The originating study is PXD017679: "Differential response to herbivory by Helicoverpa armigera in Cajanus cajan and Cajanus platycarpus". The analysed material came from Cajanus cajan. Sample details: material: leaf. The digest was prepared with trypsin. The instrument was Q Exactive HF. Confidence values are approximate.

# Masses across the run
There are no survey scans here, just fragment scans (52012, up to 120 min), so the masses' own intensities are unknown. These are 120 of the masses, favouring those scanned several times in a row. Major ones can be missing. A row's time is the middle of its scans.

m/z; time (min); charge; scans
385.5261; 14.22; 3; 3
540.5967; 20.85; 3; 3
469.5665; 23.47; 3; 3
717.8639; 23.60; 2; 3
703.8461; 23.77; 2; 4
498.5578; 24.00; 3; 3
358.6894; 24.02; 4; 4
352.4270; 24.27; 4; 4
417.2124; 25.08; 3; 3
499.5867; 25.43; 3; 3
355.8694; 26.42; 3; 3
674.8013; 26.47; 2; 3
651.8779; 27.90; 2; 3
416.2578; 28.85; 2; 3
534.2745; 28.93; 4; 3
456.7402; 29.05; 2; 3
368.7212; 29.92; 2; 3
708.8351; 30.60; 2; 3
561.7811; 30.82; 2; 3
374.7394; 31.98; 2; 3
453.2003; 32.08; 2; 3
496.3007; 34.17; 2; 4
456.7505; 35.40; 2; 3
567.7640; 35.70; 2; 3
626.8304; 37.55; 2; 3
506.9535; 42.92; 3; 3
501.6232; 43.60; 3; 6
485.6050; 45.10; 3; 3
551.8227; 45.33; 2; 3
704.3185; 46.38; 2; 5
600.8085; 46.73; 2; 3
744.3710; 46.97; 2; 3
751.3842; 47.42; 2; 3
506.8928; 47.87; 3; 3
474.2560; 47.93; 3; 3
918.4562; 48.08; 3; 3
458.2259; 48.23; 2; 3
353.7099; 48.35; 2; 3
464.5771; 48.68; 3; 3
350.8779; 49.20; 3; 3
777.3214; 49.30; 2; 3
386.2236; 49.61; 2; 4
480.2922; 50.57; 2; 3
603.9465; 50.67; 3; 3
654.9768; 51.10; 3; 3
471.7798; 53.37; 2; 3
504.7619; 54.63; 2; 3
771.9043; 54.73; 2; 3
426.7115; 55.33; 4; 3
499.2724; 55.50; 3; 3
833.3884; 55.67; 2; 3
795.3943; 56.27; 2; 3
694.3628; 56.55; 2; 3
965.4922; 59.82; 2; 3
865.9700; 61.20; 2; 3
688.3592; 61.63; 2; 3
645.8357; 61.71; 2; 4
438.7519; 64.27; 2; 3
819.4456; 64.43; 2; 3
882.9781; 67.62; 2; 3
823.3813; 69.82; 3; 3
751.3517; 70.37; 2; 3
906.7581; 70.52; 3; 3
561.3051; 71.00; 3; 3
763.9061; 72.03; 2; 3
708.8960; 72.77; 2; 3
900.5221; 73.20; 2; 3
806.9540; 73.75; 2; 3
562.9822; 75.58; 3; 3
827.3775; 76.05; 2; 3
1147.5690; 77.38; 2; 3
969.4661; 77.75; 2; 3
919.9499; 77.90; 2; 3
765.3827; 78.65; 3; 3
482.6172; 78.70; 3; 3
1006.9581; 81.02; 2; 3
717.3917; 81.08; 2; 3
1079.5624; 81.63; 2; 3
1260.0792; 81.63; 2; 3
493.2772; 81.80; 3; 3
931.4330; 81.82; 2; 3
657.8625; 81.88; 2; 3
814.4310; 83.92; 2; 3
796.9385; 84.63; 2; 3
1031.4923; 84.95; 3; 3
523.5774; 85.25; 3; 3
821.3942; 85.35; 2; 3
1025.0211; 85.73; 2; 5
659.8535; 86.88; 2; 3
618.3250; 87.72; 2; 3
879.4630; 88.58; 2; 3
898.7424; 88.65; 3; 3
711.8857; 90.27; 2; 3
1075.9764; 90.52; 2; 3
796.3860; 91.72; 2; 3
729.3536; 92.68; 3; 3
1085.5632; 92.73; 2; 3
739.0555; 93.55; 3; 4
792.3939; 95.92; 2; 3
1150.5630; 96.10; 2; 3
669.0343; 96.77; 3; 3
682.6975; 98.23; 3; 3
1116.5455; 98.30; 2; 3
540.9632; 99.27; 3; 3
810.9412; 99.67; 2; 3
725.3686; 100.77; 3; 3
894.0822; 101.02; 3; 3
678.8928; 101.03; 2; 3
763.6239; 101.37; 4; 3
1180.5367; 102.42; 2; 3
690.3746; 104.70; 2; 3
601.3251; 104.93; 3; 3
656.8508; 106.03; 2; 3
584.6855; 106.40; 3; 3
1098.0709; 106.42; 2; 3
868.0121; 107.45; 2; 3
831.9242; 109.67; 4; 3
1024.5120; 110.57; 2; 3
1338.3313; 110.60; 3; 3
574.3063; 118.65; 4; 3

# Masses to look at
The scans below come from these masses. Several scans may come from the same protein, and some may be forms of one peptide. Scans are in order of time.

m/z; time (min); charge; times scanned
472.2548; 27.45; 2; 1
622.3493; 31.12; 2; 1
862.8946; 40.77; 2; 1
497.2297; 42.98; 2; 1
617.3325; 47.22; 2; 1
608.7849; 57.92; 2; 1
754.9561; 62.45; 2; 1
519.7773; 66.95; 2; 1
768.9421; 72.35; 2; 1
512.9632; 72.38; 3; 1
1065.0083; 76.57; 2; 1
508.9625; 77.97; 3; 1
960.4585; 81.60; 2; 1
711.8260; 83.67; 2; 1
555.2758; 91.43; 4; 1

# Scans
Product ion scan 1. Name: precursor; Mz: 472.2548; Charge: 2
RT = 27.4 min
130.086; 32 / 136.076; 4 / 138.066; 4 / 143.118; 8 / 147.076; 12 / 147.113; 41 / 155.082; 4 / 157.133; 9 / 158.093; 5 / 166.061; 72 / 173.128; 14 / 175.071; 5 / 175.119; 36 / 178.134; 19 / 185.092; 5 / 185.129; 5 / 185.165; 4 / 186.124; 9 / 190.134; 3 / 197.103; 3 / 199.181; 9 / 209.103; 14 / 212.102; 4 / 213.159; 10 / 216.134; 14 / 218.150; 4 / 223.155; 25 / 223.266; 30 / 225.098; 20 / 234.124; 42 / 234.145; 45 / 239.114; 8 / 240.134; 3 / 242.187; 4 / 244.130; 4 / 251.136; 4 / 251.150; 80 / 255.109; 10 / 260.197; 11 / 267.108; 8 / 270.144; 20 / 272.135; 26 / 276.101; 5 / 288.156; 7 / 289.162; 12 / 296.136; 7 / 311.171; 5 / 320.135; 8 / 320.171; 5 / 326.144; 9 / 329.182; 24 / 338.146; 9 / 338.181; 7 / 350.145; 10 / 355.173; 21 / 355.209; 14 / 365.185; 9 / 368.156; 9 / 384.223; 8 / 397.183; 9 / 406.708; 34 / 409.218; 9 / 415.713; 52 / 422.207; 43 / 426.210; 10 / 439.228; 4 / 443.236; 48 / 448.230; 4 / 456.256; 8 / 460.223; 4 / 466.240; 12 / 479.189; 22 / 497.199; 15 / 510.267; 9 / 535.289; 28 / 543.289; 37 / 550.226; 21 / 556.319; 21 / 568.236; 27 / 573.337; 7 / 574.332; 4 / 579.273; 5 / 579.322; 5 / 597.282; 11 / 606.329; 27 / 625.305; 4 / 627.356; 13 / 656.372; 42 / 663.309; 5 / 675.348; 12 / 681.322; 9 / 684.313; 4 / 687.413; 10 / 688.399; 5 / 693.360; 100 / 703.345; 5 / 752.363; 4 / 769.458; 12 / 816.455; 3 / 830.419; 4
Sequence: IHSAIGMSK
Probability: 99%
Protein: Long-chain-fatty-acid--CoA ligase 1 (KK1_003253, A0A151SQI3)
Fragment annotation: 147.11 y1 +K | 234.15 y2 +S | 365.19 y3 +M | 422.21 y4 +G | 535.29 y5 +I | 606.33 y6 +A | 693.36 y7 +S | 830.42 y8 +H | 415.71 y8^2+ | 251.15 b2 +IH | 338.18 b3 +S | 409.22 b4 +A | 579.32 b6 +IG | 130.09 y1-NH3 | 216.13 y2-H2O | 675.35 y7-H2O | 406.71 y8-H2O^2+ | 320.17 b3-H2O | 223.16 a2 | 276.10 internal GMS | 296.14 internal HSA | 329.18 internal SAIG

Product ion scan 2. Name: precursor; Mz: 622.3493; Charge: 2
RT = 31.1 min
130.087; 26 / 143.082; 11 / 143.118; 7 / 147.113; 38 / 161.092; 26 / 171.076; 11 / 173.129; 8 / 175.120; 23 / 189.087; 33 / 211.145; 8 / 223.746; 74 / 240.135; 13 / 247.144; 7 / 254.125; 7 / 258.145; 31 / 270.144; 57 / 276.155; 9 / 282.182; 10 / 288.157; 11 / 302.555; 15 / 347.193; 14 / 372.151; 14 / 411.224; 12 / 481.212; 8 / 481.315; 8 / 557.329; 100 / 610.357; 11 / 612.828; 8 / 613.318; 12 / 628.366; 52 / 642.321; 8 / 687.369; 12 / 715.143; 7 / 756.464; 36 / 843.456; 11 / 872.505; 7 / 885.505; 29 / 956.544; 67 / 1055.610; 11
Sequence: none found

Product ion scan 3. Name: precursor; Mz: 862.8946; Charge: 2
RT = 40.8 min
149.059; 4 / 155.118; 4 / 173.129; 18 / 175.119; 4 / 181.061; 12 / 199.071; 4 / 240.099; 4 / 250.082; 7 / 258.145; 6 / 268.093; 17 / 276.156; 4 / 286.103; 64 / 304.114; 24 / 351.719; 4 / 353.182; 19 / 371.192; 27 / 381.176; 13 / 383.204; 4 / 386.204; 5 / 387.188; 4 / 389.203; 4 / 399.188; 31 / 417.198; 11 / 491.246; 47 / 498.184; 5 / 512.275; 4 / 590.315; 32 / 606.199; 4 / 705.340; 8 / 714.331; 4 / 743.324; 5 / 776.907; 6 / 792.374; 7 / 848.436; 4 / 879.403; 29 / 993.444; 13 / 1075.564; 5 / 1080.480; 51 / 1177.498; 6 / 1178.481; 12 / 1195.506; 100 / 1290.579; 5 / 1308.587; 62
Sequence: ESSIIDSNSSDVSQEK
Probability: 99%
Protein: Long-chain-fatty-acid--CoA ligase 1 (KK1_003253, A0A151SQI3)
Fragment annotation: 276.16 y2 +EK | 491.25 y4 +SQ | 590.32 y5 +V | 705.34 y6 +D | 792.37 y7 +S | 879.40 y8 +S | 993.44 y9 +N | 1080.48 y10 +S | 1195.51 y11 +D | 1308.59 y12 +I | 304.11 b3 +ESS | 417.20 b4 +I | 258.15 y2-H2O | 386.20 y3-H2O | 387.19 y3-NH3 | 1177.50 y11-H2O | 1178.48 y11-NH3 | 1290.58 y12-H2O | 199.07 b2-H2O | 286.10 b3-H2O | 399.19 b4-H2O | 512.28 b5-H2O | 714.33 b7-H2O | 389.20 a4

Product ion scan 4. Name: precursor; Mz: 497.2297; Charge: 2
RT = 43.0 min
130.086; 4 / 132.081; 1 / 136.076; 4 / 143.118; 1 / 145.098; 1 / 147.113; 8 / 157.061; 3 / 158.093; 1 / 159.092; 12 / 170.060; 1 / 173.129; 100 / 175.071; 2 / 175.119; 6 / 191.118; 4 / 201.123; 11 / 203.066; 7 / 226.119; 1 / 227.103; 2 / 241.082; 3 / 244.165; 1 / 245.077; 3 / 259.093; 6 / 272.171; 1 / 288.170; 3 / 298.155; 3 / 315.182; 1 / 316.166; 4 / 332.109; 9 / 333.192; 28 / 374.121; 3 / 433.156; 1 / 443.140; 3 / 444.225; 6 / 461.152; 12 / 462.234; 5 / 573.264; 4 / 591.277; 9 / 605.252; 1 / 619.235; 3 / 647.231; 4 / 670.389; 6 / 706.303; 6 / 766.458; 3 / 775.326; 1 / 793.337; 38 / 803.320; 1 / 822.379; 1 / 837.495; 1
Sequence: SLSDEEWK
Probability: 99%
Protein: Peptide-methionine (R)-S-oxide reductase (KK1_042798, A0A151R0R3)
Fragment annotation: 147.11 y1 +K | 333.19 y2 +W | 462.23 y3 +E | 591.28 y4 +E | 706.30 y5 +D | 793.34 y6 +S | 201.12 b2 +SL | 130.09 y1-NH3 | 315.18 y2-H2O | 316.17 y2-NH3 | 444.23 y3-H2O | 573.26 y4-H2O | 775.33 y6-H2O | 173.13 a2 | 175.07 internal SD-CO | 203.07 internal SD | 241.08 internal EE-H2O | 245.08 internal DE | 259.09 internal EE | 332.11 internal SDE | 374.12 internal DEE | 461.15 internal SDEE | 159.09 Imm-W

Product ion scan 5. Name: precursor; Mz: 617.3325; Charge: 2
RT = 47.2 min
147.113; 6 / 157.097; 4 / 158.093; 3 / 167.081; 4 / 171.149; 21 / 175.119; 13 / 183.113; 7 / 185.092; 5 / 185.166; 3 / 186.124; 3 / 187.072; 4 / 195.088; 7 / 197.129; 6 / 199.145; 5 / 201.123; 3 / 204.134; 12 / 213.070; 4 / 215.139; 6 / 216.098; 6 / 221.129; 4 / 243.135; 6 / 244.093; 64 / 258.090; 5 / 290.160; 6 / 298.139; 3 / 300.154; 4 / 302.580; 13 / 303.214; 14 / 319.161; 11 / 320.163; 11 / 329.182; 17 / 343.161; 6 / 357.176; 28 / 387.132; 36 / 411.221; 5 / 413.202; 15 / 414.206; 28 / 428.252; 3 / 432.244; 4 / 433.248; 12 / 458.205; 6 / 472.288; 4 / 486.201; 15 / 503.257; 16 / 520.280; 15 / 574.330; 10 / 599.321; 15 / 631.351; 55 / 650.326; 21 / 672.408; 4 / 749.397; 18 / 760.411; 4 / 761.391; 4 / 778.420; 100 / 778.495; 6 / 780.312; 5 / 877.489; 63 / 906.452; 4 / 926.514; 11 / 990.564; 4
Sequence: GGEIVFGGVDRK
Probability: 99%
Protein: Aspartic proteinase oryzasin-1 (KK1_010949, A0A151TX99)
Fragment annotation: 147.11 y1 +K | 303.21 y2 +R | 574.33 y5 +GVD | 631.35 y6 +G | 778.42 y7 +F | 877.49 y8 +V | 990.56 y9 +I | 244.09 b3 +GGE | 357.18 b4 +I | 760.41 y7-H2O | 761.39 y7-NH3 | 216.10 a3 | 329.18 a4 | 157.10 internal GV | 187.07 internal GE | 215.14 internal EI-CO | 243.14 internal EI | 300.15 internal GEI

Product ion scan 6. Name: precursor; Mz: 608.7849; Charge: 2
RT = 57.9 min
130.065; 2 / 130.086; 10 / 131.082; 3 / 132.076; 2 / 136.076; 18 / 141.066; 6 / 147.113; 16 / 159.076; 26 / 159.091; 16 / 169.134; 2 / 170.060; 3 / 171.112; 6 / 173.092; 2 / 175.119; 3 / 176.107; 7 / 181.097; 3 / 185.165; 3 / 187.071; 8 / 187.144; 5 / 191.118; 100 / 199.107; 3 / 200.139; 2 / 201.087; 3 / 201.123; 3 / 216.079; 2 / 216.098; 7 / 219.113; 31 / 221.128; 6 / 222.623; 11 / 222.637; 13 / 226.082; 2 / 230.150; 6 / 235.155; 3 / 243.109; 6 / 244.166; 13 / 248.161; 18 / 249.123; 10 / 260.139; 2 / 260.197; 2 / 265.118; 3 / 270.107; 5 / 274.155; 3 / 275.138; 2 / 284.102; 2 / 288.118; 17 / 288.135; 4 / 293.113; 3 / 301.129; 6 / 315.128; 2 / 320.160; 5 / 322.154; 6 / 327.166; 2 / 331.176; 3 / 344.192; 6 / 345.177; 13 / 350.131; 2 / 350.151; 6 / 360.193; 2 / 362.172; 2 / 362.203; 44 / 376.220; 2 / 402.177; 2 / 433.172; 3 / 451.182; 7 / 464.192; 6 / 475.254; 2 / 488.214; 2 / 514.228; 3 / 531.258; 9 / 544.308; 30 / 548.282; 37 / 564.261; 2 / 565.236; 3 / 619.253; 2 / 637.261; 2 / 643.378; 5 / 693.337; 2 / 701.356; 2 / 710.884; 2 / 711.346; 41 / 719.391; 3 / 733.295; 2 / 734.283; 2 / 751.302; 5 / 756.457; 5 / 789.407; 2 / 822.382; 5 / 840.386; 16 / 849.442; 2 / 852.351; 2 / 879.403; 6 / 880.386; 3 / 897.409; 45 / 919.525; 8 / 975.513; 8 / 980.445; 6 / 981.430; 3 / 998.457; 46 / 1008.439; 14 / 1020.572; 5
Sequence: AFTGEYWNTK
Probability: 99%
Protein: Peptide-methionine (R)-S-oxide reductase (KK1_042798, A0A151R0R3)
Fragment annotation: 147.11 y1 +K | 248.16 y2 +T | 362.20 y3 +N | 548.28 y4 +W | 711.35 y5 +Y | 840.39 y6 +E | 897.41 y7 +G | 998.46 y8 +T | 219.11 b2 +AF | 320.16 b3 +T | 130.09 y1-NH3 | 230.15 y2-H2O | 344.19 y3-H2O | 345.18 y3-NH3 | 531.26 y4-NH3 | 693.34 y5-H2O | 822.38 y6-H2O | 879.40 y7-H2O | 880.39 y7-NH3 | 980.45 y8-H2O | 981.43 y8-NH3 | 564.26 y9-H2O^2+ | 488.21 b5-H2O | 191.12 a2 | 131.08 internal TG-CO | 141.07 internal TG-H2O | 159.08 internal TG | 187.07 internal GE | 216.10 internal NT | 221.13 internal FT-CO | 249.12 internal FT | 265.12 internal EY-CO | 270.11 internal TGE-H2O | 288.12 internal TGE | 293.11 internal EY | 301.13 internal WN | 322.15 internal YW-CO | 350.13 internal GEY | 350.15 internal YW | 402.18 internal WNT | 451.18 internal TGEY | 464.19 internal YWN | 565.24 internal YWNT | 136.08 Imm-Y | 159.09 Imm-W
Further peaks fit a co-eluting peptide: VPTYLVPATQK, 2+, precursor 608.85. Ions: 376.22 y3 | 544.31 y5 | 643.38 y6 | 756.46 y7 | 919.53 y8 | 1020.57 y9

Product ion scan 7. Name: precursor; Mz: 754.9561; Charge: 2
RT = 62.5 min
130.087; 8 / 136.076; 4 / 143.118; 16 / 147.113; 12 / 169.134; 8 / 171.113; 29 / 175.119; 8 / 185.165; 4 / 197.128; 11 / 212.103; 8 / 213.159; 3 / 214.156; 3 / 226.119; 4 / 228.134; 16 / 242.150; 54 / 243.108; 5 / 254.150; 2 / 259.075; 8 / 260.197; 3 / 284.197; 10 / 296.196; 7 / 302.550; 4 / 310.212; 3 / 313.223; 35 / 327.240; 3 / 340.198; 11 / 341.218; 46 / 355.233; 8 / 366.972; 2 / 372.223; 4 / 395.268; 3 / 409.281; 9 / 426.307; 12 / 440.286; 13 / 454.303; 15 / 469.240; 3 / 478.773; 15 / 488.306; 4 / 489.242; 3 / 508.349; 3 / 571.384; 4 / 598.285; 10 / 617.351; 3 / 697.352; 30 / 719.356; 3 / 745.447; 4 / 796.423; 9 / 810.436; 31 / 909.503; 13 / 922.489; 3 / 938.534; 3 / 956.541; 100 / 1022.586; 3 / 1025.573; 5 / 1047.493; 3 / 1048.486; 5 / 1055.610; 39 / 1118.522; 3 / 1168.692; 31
Sequence: LGAVIVPNKEEVLK
Probability: 99%
Protein: Long-chain-fatty-acid--CoA ligase 1 (KK1_003253, A0A151SQI3)
Fragment annotation: 147.11 y1 +K | 260.20 y2 +L | 488.31 y4 +EV | 617.35 y5 +E | 745.45 y6 +K | 956.54 y8 +PN | 478.77 y8^2+ | 1055.61 y9 +V | 1168.69 y10 +I | 171.11 b2 +LG | 242.15 b3 +A | 341.22 b4 +V | 454.30 b5 +I | 130.09 y1-NH3 | 938.53 y8-H2O | 143.12 a2 | 214.16 a3 | 313.22 a4 | 426.31 a5 | 169.13 internal VP-CO | 185.17 internal VI-CO | 197.13 internal VP | 212.10 internal PN | 213.16 internal VI | 228.13 internal GAV | 284.20 internal AVI | 310.21 internal IVP | 340.20 internal PNK | 409.28 internal VIVP | 469.24 internal PNKE | 598.29 internal PNKEE | 697.35 internal PNKEEV

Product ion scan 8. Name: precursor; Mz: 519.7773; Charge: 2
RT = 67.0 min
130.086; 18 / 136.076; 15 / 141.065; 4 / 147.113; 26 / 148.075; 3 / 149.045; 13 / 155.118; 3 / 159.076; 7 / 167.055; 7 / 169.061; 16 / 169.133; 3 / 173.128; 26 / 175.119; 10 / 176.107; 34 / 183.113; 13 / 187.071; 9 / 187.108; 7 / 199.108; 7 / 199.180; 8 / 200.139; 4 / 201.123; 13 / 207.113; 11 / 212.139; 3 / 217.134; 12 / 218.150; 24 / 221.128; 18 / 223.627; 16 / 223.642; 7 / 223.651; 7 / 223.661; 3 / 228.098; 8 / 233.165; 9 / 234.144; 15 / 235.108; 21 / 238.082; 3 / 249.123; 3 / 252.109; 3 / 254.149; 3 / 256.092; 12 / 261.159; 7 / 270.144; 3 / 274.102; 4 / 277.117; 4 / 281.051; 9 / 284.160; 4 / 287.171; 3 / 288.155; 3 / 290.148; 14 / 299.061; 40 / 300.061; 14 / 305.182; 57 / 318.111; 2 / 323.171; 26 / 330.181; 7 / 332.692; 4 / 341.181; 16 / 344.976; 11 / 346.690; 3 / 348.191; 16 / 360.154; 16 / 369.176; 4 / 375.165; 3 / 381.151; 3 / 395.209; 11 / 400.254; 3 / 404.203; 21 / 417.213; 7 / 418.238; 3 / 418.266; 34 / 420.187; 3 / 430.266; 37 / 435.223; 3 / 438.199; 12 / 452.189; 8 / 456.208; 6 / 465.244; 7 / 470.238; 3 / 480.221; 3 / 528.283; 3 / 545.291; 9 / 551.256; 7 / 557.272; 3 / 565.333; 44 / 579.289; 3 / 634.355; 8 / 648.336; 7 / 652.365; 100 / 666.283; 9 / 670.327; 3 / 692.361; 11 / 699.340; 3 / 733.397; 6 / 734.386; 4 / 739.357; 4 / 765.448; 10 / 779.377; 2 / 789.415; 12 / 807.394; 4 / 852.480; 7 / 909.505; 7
Sequence: EGSLSFLSAK
Probability: 99%
Protein: Aspartic proteinase oryzasin-1 (KK1_010949, A0A151TX99)
Fragment annotation: 147.11 y1 +K | 218.15 y2 +A | 305.18 y3 +S | 418.27 y4 +L | 565.33 y5 +F | 652.37 y6 +S | 765.45 y7 +L | 852.48 y8 +S | 909.51 y9 +G | 187.07 b2 +EG | 274.10 b3 +S | 130.09 y1-NH3 | 200.14 y2-H2O | 201.12 y2-NH3 | 287.17 y3-H2O | 288.16 y3-NH3 | 400.25 y4-H2O | 634.36 y6-H2O | 169.06 b2-H2O | 256.09 b3-H2O | 369.18 b4-H2O | 456.21 b5-H2O | 159.08 a2 | 330.18 internal LSF-H2O | 348.19 internal LSF | 435.22 internal SLSF

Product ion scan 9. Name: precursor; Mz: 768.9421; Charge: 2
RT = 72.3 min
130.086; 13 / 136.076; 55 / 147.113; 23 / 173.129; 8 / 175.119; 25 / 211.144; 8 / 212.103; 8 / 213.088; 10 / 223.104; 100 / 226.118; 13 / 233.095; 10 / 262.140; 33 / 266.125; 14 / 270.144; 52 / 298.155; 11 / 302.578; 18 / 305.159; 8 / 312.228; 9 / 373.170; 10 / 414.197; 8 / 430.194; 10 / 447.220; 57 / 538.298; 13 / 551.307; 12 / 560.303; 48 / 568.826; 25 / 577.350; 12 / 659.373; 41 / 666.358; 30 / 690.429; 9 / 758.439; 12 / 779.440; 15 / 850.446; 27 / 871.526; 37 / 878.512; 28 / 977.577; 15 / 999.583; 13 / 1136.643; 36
Sequence: SSLIHQIVVIGQDK
Probability: 99%
Protein: Long-chain-fatty-acid--CoA ligase 1 (KK1_003253, A0A151SQI3)
Fragment annotation: 147.11 y1 +K | 262.14 y2 +D | 447.22 y4 +GQ | 560.30 y5 +I | 659.37 y6 +V | 758.44 y7 +V | 871.53 y8 +I | 999.58 y9 +Q | 1136.64 y10 +H | 568.83 y10^2+ | 538.30 b5 | 666.36 b6 +Q | 779.44 b7 +I | 878.51 b8 +V | 977.58 b9 +V | 130.09 y1-NH3 | 373.17 y3-NH3 | 430.19 y4-NH3 | 270.14 b3-H2O | 266.13 internal HQ | 312.23 internal IVV | 414.20 internal IGQD

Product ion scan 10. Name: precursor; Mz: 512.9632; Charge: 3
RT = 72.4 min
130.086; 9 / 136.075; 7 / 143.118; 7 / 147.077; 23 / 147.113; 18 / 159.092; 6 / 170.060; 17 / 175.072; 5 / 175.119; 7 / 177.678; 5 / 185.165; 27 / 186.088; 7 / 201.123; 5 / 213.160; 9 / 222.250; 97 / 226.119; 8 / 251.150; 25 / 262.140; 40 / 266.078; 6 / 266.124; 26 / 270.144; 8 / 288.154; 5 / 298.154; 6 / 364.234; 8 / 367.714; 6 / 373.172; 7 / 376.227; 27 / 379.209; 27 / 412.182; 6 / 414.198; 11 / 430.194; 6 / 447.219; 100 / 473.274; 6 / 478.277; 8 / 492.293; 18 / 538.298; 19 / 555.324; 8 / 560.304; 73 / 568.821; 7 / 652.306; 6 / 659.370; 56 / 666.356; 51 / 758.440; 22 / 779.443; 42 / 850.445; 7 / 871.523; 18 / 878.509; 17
The same neutral mass as scan 9, in a different charge state and at about the same time. Shared peaks include that scan's y1, y2, y4, y5, y6, y7, y8 and y10^2+.
Sequence: SSLIHQIVVIGQDK
Probability: 99%
Protein: Long-chain-fatty-acid--CoA ligase 1 (KK1_003253, A0A151SQI3)
Fragment annotation: 147.11 y1 +K | 262.14 y2 +D | 447.22 y4 +GQ | 560.30 y5 +I | 659.37 y6 +V | 758.44 y7 +V | 871.52 y8 +I | 568.82 y10^2+ +HQ | 175.07 b2 +SS | 288.15 b3 +L | 538.30 b5 +IH | 666.36 b6 +Q | 779.44 b7 +I | 878.51 b8 +V | 130.09 y1-NH3 | 373.17 y3-NH3 | 430.19 y4-NH3 | 270.14 b3-H2O | 147.08 a2 | 185.17 internal IV-CO | 186.09 internal GQ | 201.12 internal SL | 213.16 internal IV | 251.15 internal IH | 266.12 internal HQ | 364.23 internal LIH | 379.21 internal IHQ | 414.20 internal IGQD | 478.28 internal HQIV | 492.29 internal LIHQ

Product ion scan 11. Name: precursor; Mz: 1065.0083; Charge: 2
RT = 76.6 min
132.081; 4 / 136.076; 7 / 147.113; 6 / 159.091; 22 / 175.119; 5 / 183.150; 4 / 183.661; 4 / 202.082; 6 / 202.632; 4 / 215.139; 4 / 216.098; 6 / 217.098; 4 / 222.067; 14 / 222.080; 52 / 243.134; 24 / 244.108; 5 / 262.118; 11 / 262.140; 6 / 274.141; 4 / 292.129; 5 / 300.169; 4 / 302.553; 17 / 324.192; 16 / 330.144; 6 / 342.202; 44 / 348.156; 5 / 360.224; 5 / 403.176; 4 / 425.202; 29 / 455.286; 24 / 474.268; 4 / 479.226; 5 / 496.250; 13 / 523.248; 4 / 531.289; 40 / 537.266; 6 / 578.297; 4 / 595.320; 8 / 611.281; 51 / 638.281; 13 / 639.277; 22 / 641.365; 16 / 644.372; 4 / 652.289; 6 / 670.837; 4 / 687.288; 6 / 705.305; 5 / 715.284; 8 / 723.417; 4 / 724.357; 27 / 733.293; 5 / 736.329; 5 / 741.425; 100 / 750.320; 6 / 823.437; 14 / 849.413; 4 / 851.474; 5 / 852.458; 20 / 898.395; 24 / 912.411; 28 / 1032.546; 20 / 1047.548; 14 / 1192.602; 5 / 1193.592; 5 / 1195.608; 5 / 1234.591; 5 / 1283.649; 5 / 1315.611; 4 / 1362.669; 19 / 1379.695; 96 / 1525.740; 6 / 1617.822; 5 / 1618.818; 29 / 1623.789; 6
Sequence: FNSGTGWPSYYQPIGNNVK
Probability: 99%
Protein: Peptide-methionine (R)-S-oxide reductase (KK1_042798, A0A151R0R3)
Fragment annotation: 147.11 y1 +K | 360.22 y3 +NV | 474.27 y4 +N | 531.29 y5 +G | 644.37 y6 +I | 741.43 y7 +P | 1032.55 y9 +YQ | 1195.61 y10 +Y | 1379.70 y12 +PS | 262.12 b2 +FN | 750.32 b7 | 852.46 y8-NH3 | 1362.67 y12-NH3 | 244.11 b2-H2O | 733.29 b7-NH3 | 216.10 internal GTG | 330.14 internal PSY-H2O | 348.16 internal PSY | 496.25 internal PIGNN | 595.32 internal PIGNNV | 639.28 internal PSYYQ | 736.33 internal PSYYQP | 136.08 Imm-Y | 159.09 Imm-W

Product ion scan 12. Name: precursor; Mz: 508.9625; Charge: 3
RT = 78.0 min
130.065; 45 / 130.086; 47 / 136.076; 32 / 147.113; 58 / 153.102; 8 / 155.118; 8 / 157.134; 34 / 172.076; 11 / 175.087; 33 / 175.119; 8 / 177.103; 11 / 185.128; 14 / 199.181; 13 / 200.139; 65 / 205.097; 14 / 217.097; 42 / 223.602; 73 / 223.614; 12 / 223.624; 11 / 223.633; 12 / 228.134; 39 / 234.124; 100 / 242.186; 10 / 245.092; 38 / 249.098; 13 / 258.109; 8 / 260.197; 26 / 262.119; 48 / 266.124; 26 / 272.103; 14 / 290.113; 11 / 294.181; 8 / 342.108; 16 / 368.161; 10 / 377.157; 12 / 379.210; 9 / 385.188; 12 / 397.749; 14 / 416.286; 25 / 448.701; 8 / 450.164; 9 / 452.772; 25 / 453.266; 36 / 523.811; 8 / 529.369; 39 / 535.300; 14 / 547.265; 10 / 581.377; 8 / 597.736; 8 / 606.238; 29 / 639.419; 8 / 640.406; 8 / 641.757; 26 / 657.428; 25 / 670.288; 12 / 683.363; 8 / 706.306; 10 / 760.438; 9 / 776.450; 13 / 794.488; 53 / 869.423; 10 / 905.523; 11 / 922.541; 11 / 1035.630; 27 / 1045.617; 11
Sequence: NFNIIQHQLGVLK picked at isotope +1
Probability: 99%
Protein: Uncharacterized protein At4g14100 family (KK1_029320, A0A151S2N1)
Fragment annotation: 147.11 y1 +K | 260.20 y2 +L | 416.29 y4 +GV | 529.37 y5 +L | 657.43 y6 +Q | 794.49 y7 +H | 397.75 y7^2+ | 922.54 y8 +Q | 1035.63 y9 +I | 262.12 b2 +NF | 130.09 y1-NH3 | 242.19 y2-H2O | 640.41 y6-NH3 | 905.52 y8-NH3 | 453.27 y8-NH3^2+ | 245.09 b2-NH3 | 234.12 a2 | 379.21 internal IQH

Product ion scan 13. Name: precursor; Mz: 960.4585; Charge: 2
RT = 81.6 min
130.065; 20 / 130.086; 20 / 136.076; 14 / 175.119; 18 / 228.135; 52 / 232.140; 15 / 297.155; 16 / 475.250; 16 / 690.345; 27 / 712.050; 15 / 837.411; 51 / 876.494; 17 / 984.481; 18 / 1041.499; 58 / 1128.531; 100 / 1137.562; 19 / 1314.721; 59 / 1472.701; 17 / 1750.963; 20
Sequence: INYGSGSISGFFSQDNVK
Probability: 90%
Protein: Aspartic proteinase oryzasin-1 (KK1_010949, A0A151TX99)
Fragment annotation: 475.25 y4 | 690.35 y6 +SQ | 837.41 y7 +F | 984.48 y8 +F | 1041.50 y9 +G | 1128.53 y10 +S | 1472.70 y14 | 228.14 b2 +IN | 130.09 y1-NH3 | 136.08 Imm-Y

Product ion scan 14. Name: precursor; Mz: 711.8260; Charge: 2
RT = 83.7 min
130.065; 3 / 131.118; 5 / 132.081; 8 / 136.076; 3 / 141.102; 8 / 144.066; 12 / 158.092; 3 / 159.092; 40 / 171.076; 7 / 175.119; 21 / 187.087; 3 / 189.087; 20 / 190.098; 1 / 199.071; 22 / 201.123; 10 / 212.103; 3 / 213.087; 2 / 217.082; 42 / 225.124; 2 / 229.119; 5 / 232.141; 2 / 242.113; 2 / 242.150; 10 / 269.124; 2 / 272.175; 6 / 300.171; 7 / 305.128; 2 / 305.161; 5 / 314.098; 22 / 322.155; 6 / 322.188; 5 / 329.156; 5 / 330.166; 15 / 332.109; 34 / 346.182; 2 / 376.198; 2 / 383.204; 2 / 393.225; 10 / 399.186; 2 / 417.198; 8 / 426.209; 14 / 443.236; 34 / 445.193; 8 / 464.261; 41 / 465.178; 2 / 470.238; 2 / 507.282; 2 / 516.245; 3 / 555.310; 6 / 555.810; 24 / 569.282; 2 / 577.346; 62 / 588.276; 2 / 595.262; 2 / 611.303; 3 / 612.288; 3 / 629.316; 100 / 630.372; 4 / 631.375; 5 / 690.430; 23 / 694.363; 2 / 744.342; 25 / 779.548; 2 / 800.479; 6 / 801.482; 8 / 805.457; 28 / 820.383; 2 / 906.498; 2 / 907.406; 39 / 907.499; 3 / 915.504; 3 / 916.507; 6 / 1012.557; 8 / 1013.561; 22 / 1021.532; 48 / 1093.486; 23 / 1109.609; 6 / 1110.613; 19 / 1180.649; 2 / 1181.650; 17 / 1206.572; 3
Sequence: TDLWYDWPNGR
Probability: 99%
Protein: Uncharacterized protein At4g14100 family (KK1_029320, A0A151S2N1)
Fragment annotation: 175.12 y1 +R | 232.14 y2 +G | 346.18 y3 +N | 443.24 y4 +P | 629.32 y5 +W | 744.34 y6 +D | 907.41 y7 +Y | 1093.49 y8 +W | 1206.57 y9 +L | 217.08 b2 +TD | 330.17 b3 +L | 516.25 b4 +W | 158.09 y1-NH3 | 329.16 y3-NH3 | 426.21 y4-NH3 | 612.29 y5-NH3 | 199.07 b2-H2O | 189.09 a2 | 201.12 internal DL-CO | 212.10 internal PN | 229.12 internal DL | 269.12 internal PNG | 272.18 internal LW-CO | 300.17 internal LW | 465.18 internal WYD | 136.08 Imm-Y | 159.09 Imm-W

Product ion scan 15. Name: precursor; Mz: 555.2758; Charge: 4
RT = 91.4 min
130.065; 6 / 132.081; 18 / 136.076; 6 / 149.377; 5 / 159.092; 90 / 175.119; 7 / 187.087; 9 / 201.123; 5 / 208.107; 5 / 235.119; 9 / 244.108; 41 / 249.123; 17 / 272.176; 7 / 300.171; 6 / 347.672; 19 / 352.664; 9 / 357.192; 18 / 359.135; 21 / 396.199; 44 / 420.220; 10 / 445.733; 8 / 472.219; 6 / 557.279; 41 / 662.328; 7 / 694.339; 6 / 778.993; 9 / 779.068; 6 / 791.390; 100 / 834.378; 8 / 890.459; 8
Sequence: DGWLNTGDIGWIVPHHSTGR
Probability: 90%
Protein: Long-chain-fatty-acid--CoA ligase 1 (KK1_003253, A0A151SQI3)
Fragment annotation: 175.12 y1 +R | 420.22 y4 +STG | 557.28 y5 +H | 694.34 y6 +H | 347.67 y6^2+ | 791.39 y7 +P | 396.20 y7^2+ | 890.46 y8 +V | 445.73 y8^2+ | 359.14 b3 +DGW | 472.22 b4 +L | 235.12 internal PH | 244.11 internal GW | 272.18 internal WL-CO | 300.17 internal WL | 357.19 internal GWL | 159.09 Imm-W

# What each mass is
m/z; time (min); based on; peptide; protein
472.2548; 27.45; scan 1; IHSAIGMSK; Long-chain-fatty-acid--CoA ligase 1 (A0A151SQI3)
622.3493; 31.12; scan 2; unknown; -
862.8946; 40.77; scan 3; ESSIIDSNSSDVSQEK; Long-chain-fatty-acid--CoA ligase 1 (A0A151SQI3)
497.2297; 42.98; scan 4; SLSDEEWK; Peptide-methionine (R)-S-oxide reductase (A0A151R0R3)
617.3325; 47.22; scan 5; GGEIVFGGVDRK; Aspartic proteinase oryzasin-1 (A0A151TX99)
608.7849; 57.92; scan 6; AFTGEYWNTK; Peptide-methionine (R)-S-oxide reductase (A0A151R0R3)
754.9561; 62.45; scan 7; LGAVIVPNKEEVLK; Long-chain-fatty-acid--CoA ligase 1 (A0A151SQI3)
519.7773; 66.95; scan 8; EGSLSFLSAK; Aspartic proteinase oryzasin-1 (A0A151TX99)
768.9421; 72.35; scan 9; SSLIHQIVVIGQDK; Long-chain-fatty-acid--CoA ligase 1 (A0A151SQI3)
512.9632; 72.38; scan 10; SSLIHQIVVIGQDK; Long-chain-fatty-acid--CoA ligase 1 (A0A151SQI3)
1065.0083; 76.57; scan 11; FNSGTGWPSYYQPIGNNVK; Peptide-methionine (R)-S-oxide reductase (A0A151R0R3)
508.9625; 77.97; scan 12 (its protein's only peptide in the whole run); NFNIIQHQLGVLK picked at isotope +1; Uncharacterized protein At4g14100 family (A0A151S2N1) (rests on one peptide)
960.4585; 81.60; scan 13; INYGSGSISGFFSQDNVK; Aspartic proteinase oryzasin-1 (A0A151TX99)
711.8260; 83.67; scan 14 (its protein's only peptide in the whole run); TDLWYDWPNGR; Uncharacterized protein At4g14100 family (A0A151S2N1) (rests on one peptide)
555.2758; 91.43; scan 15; DGWLNTGDIGWIVPHHSTGR; Long-chain-fatty-acid--CoA ligase 1 (A0A151SQI3)

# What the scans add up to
- Scans 1, 3, 7, 9, 10 and 15: 5 peptides of Long-chain-fatty-acid--CoA ligase 1 (KK1_003253, A0A151SQI3). These scans cover residues 291-299, 402-421, 459-472, 475-488 and 492-507 of its 568 residues.
- Scans 4, 6 and 11: 3 peptides of Peptide-methionine (R)-S-oxide reductase (KK1_042798, A0A151R0R3). These scans cover residues 75-82, 101-110 and 131-149 of its 201 residues.
- Scans 5, 8 and 13: 3 peptides of Aspartic proteinase oryzasin-1 (KK1_010949, A0A151TX99). These scans cover residues 116-133, 150-159 and 207-218 of its 482 residues.
- Scans 12 and 14: 2 peptides of Uncharacterized protein At4g14100 family (KK1_029320, A0A151S2N1). These scans cover residues 29-52 of its 133 residues.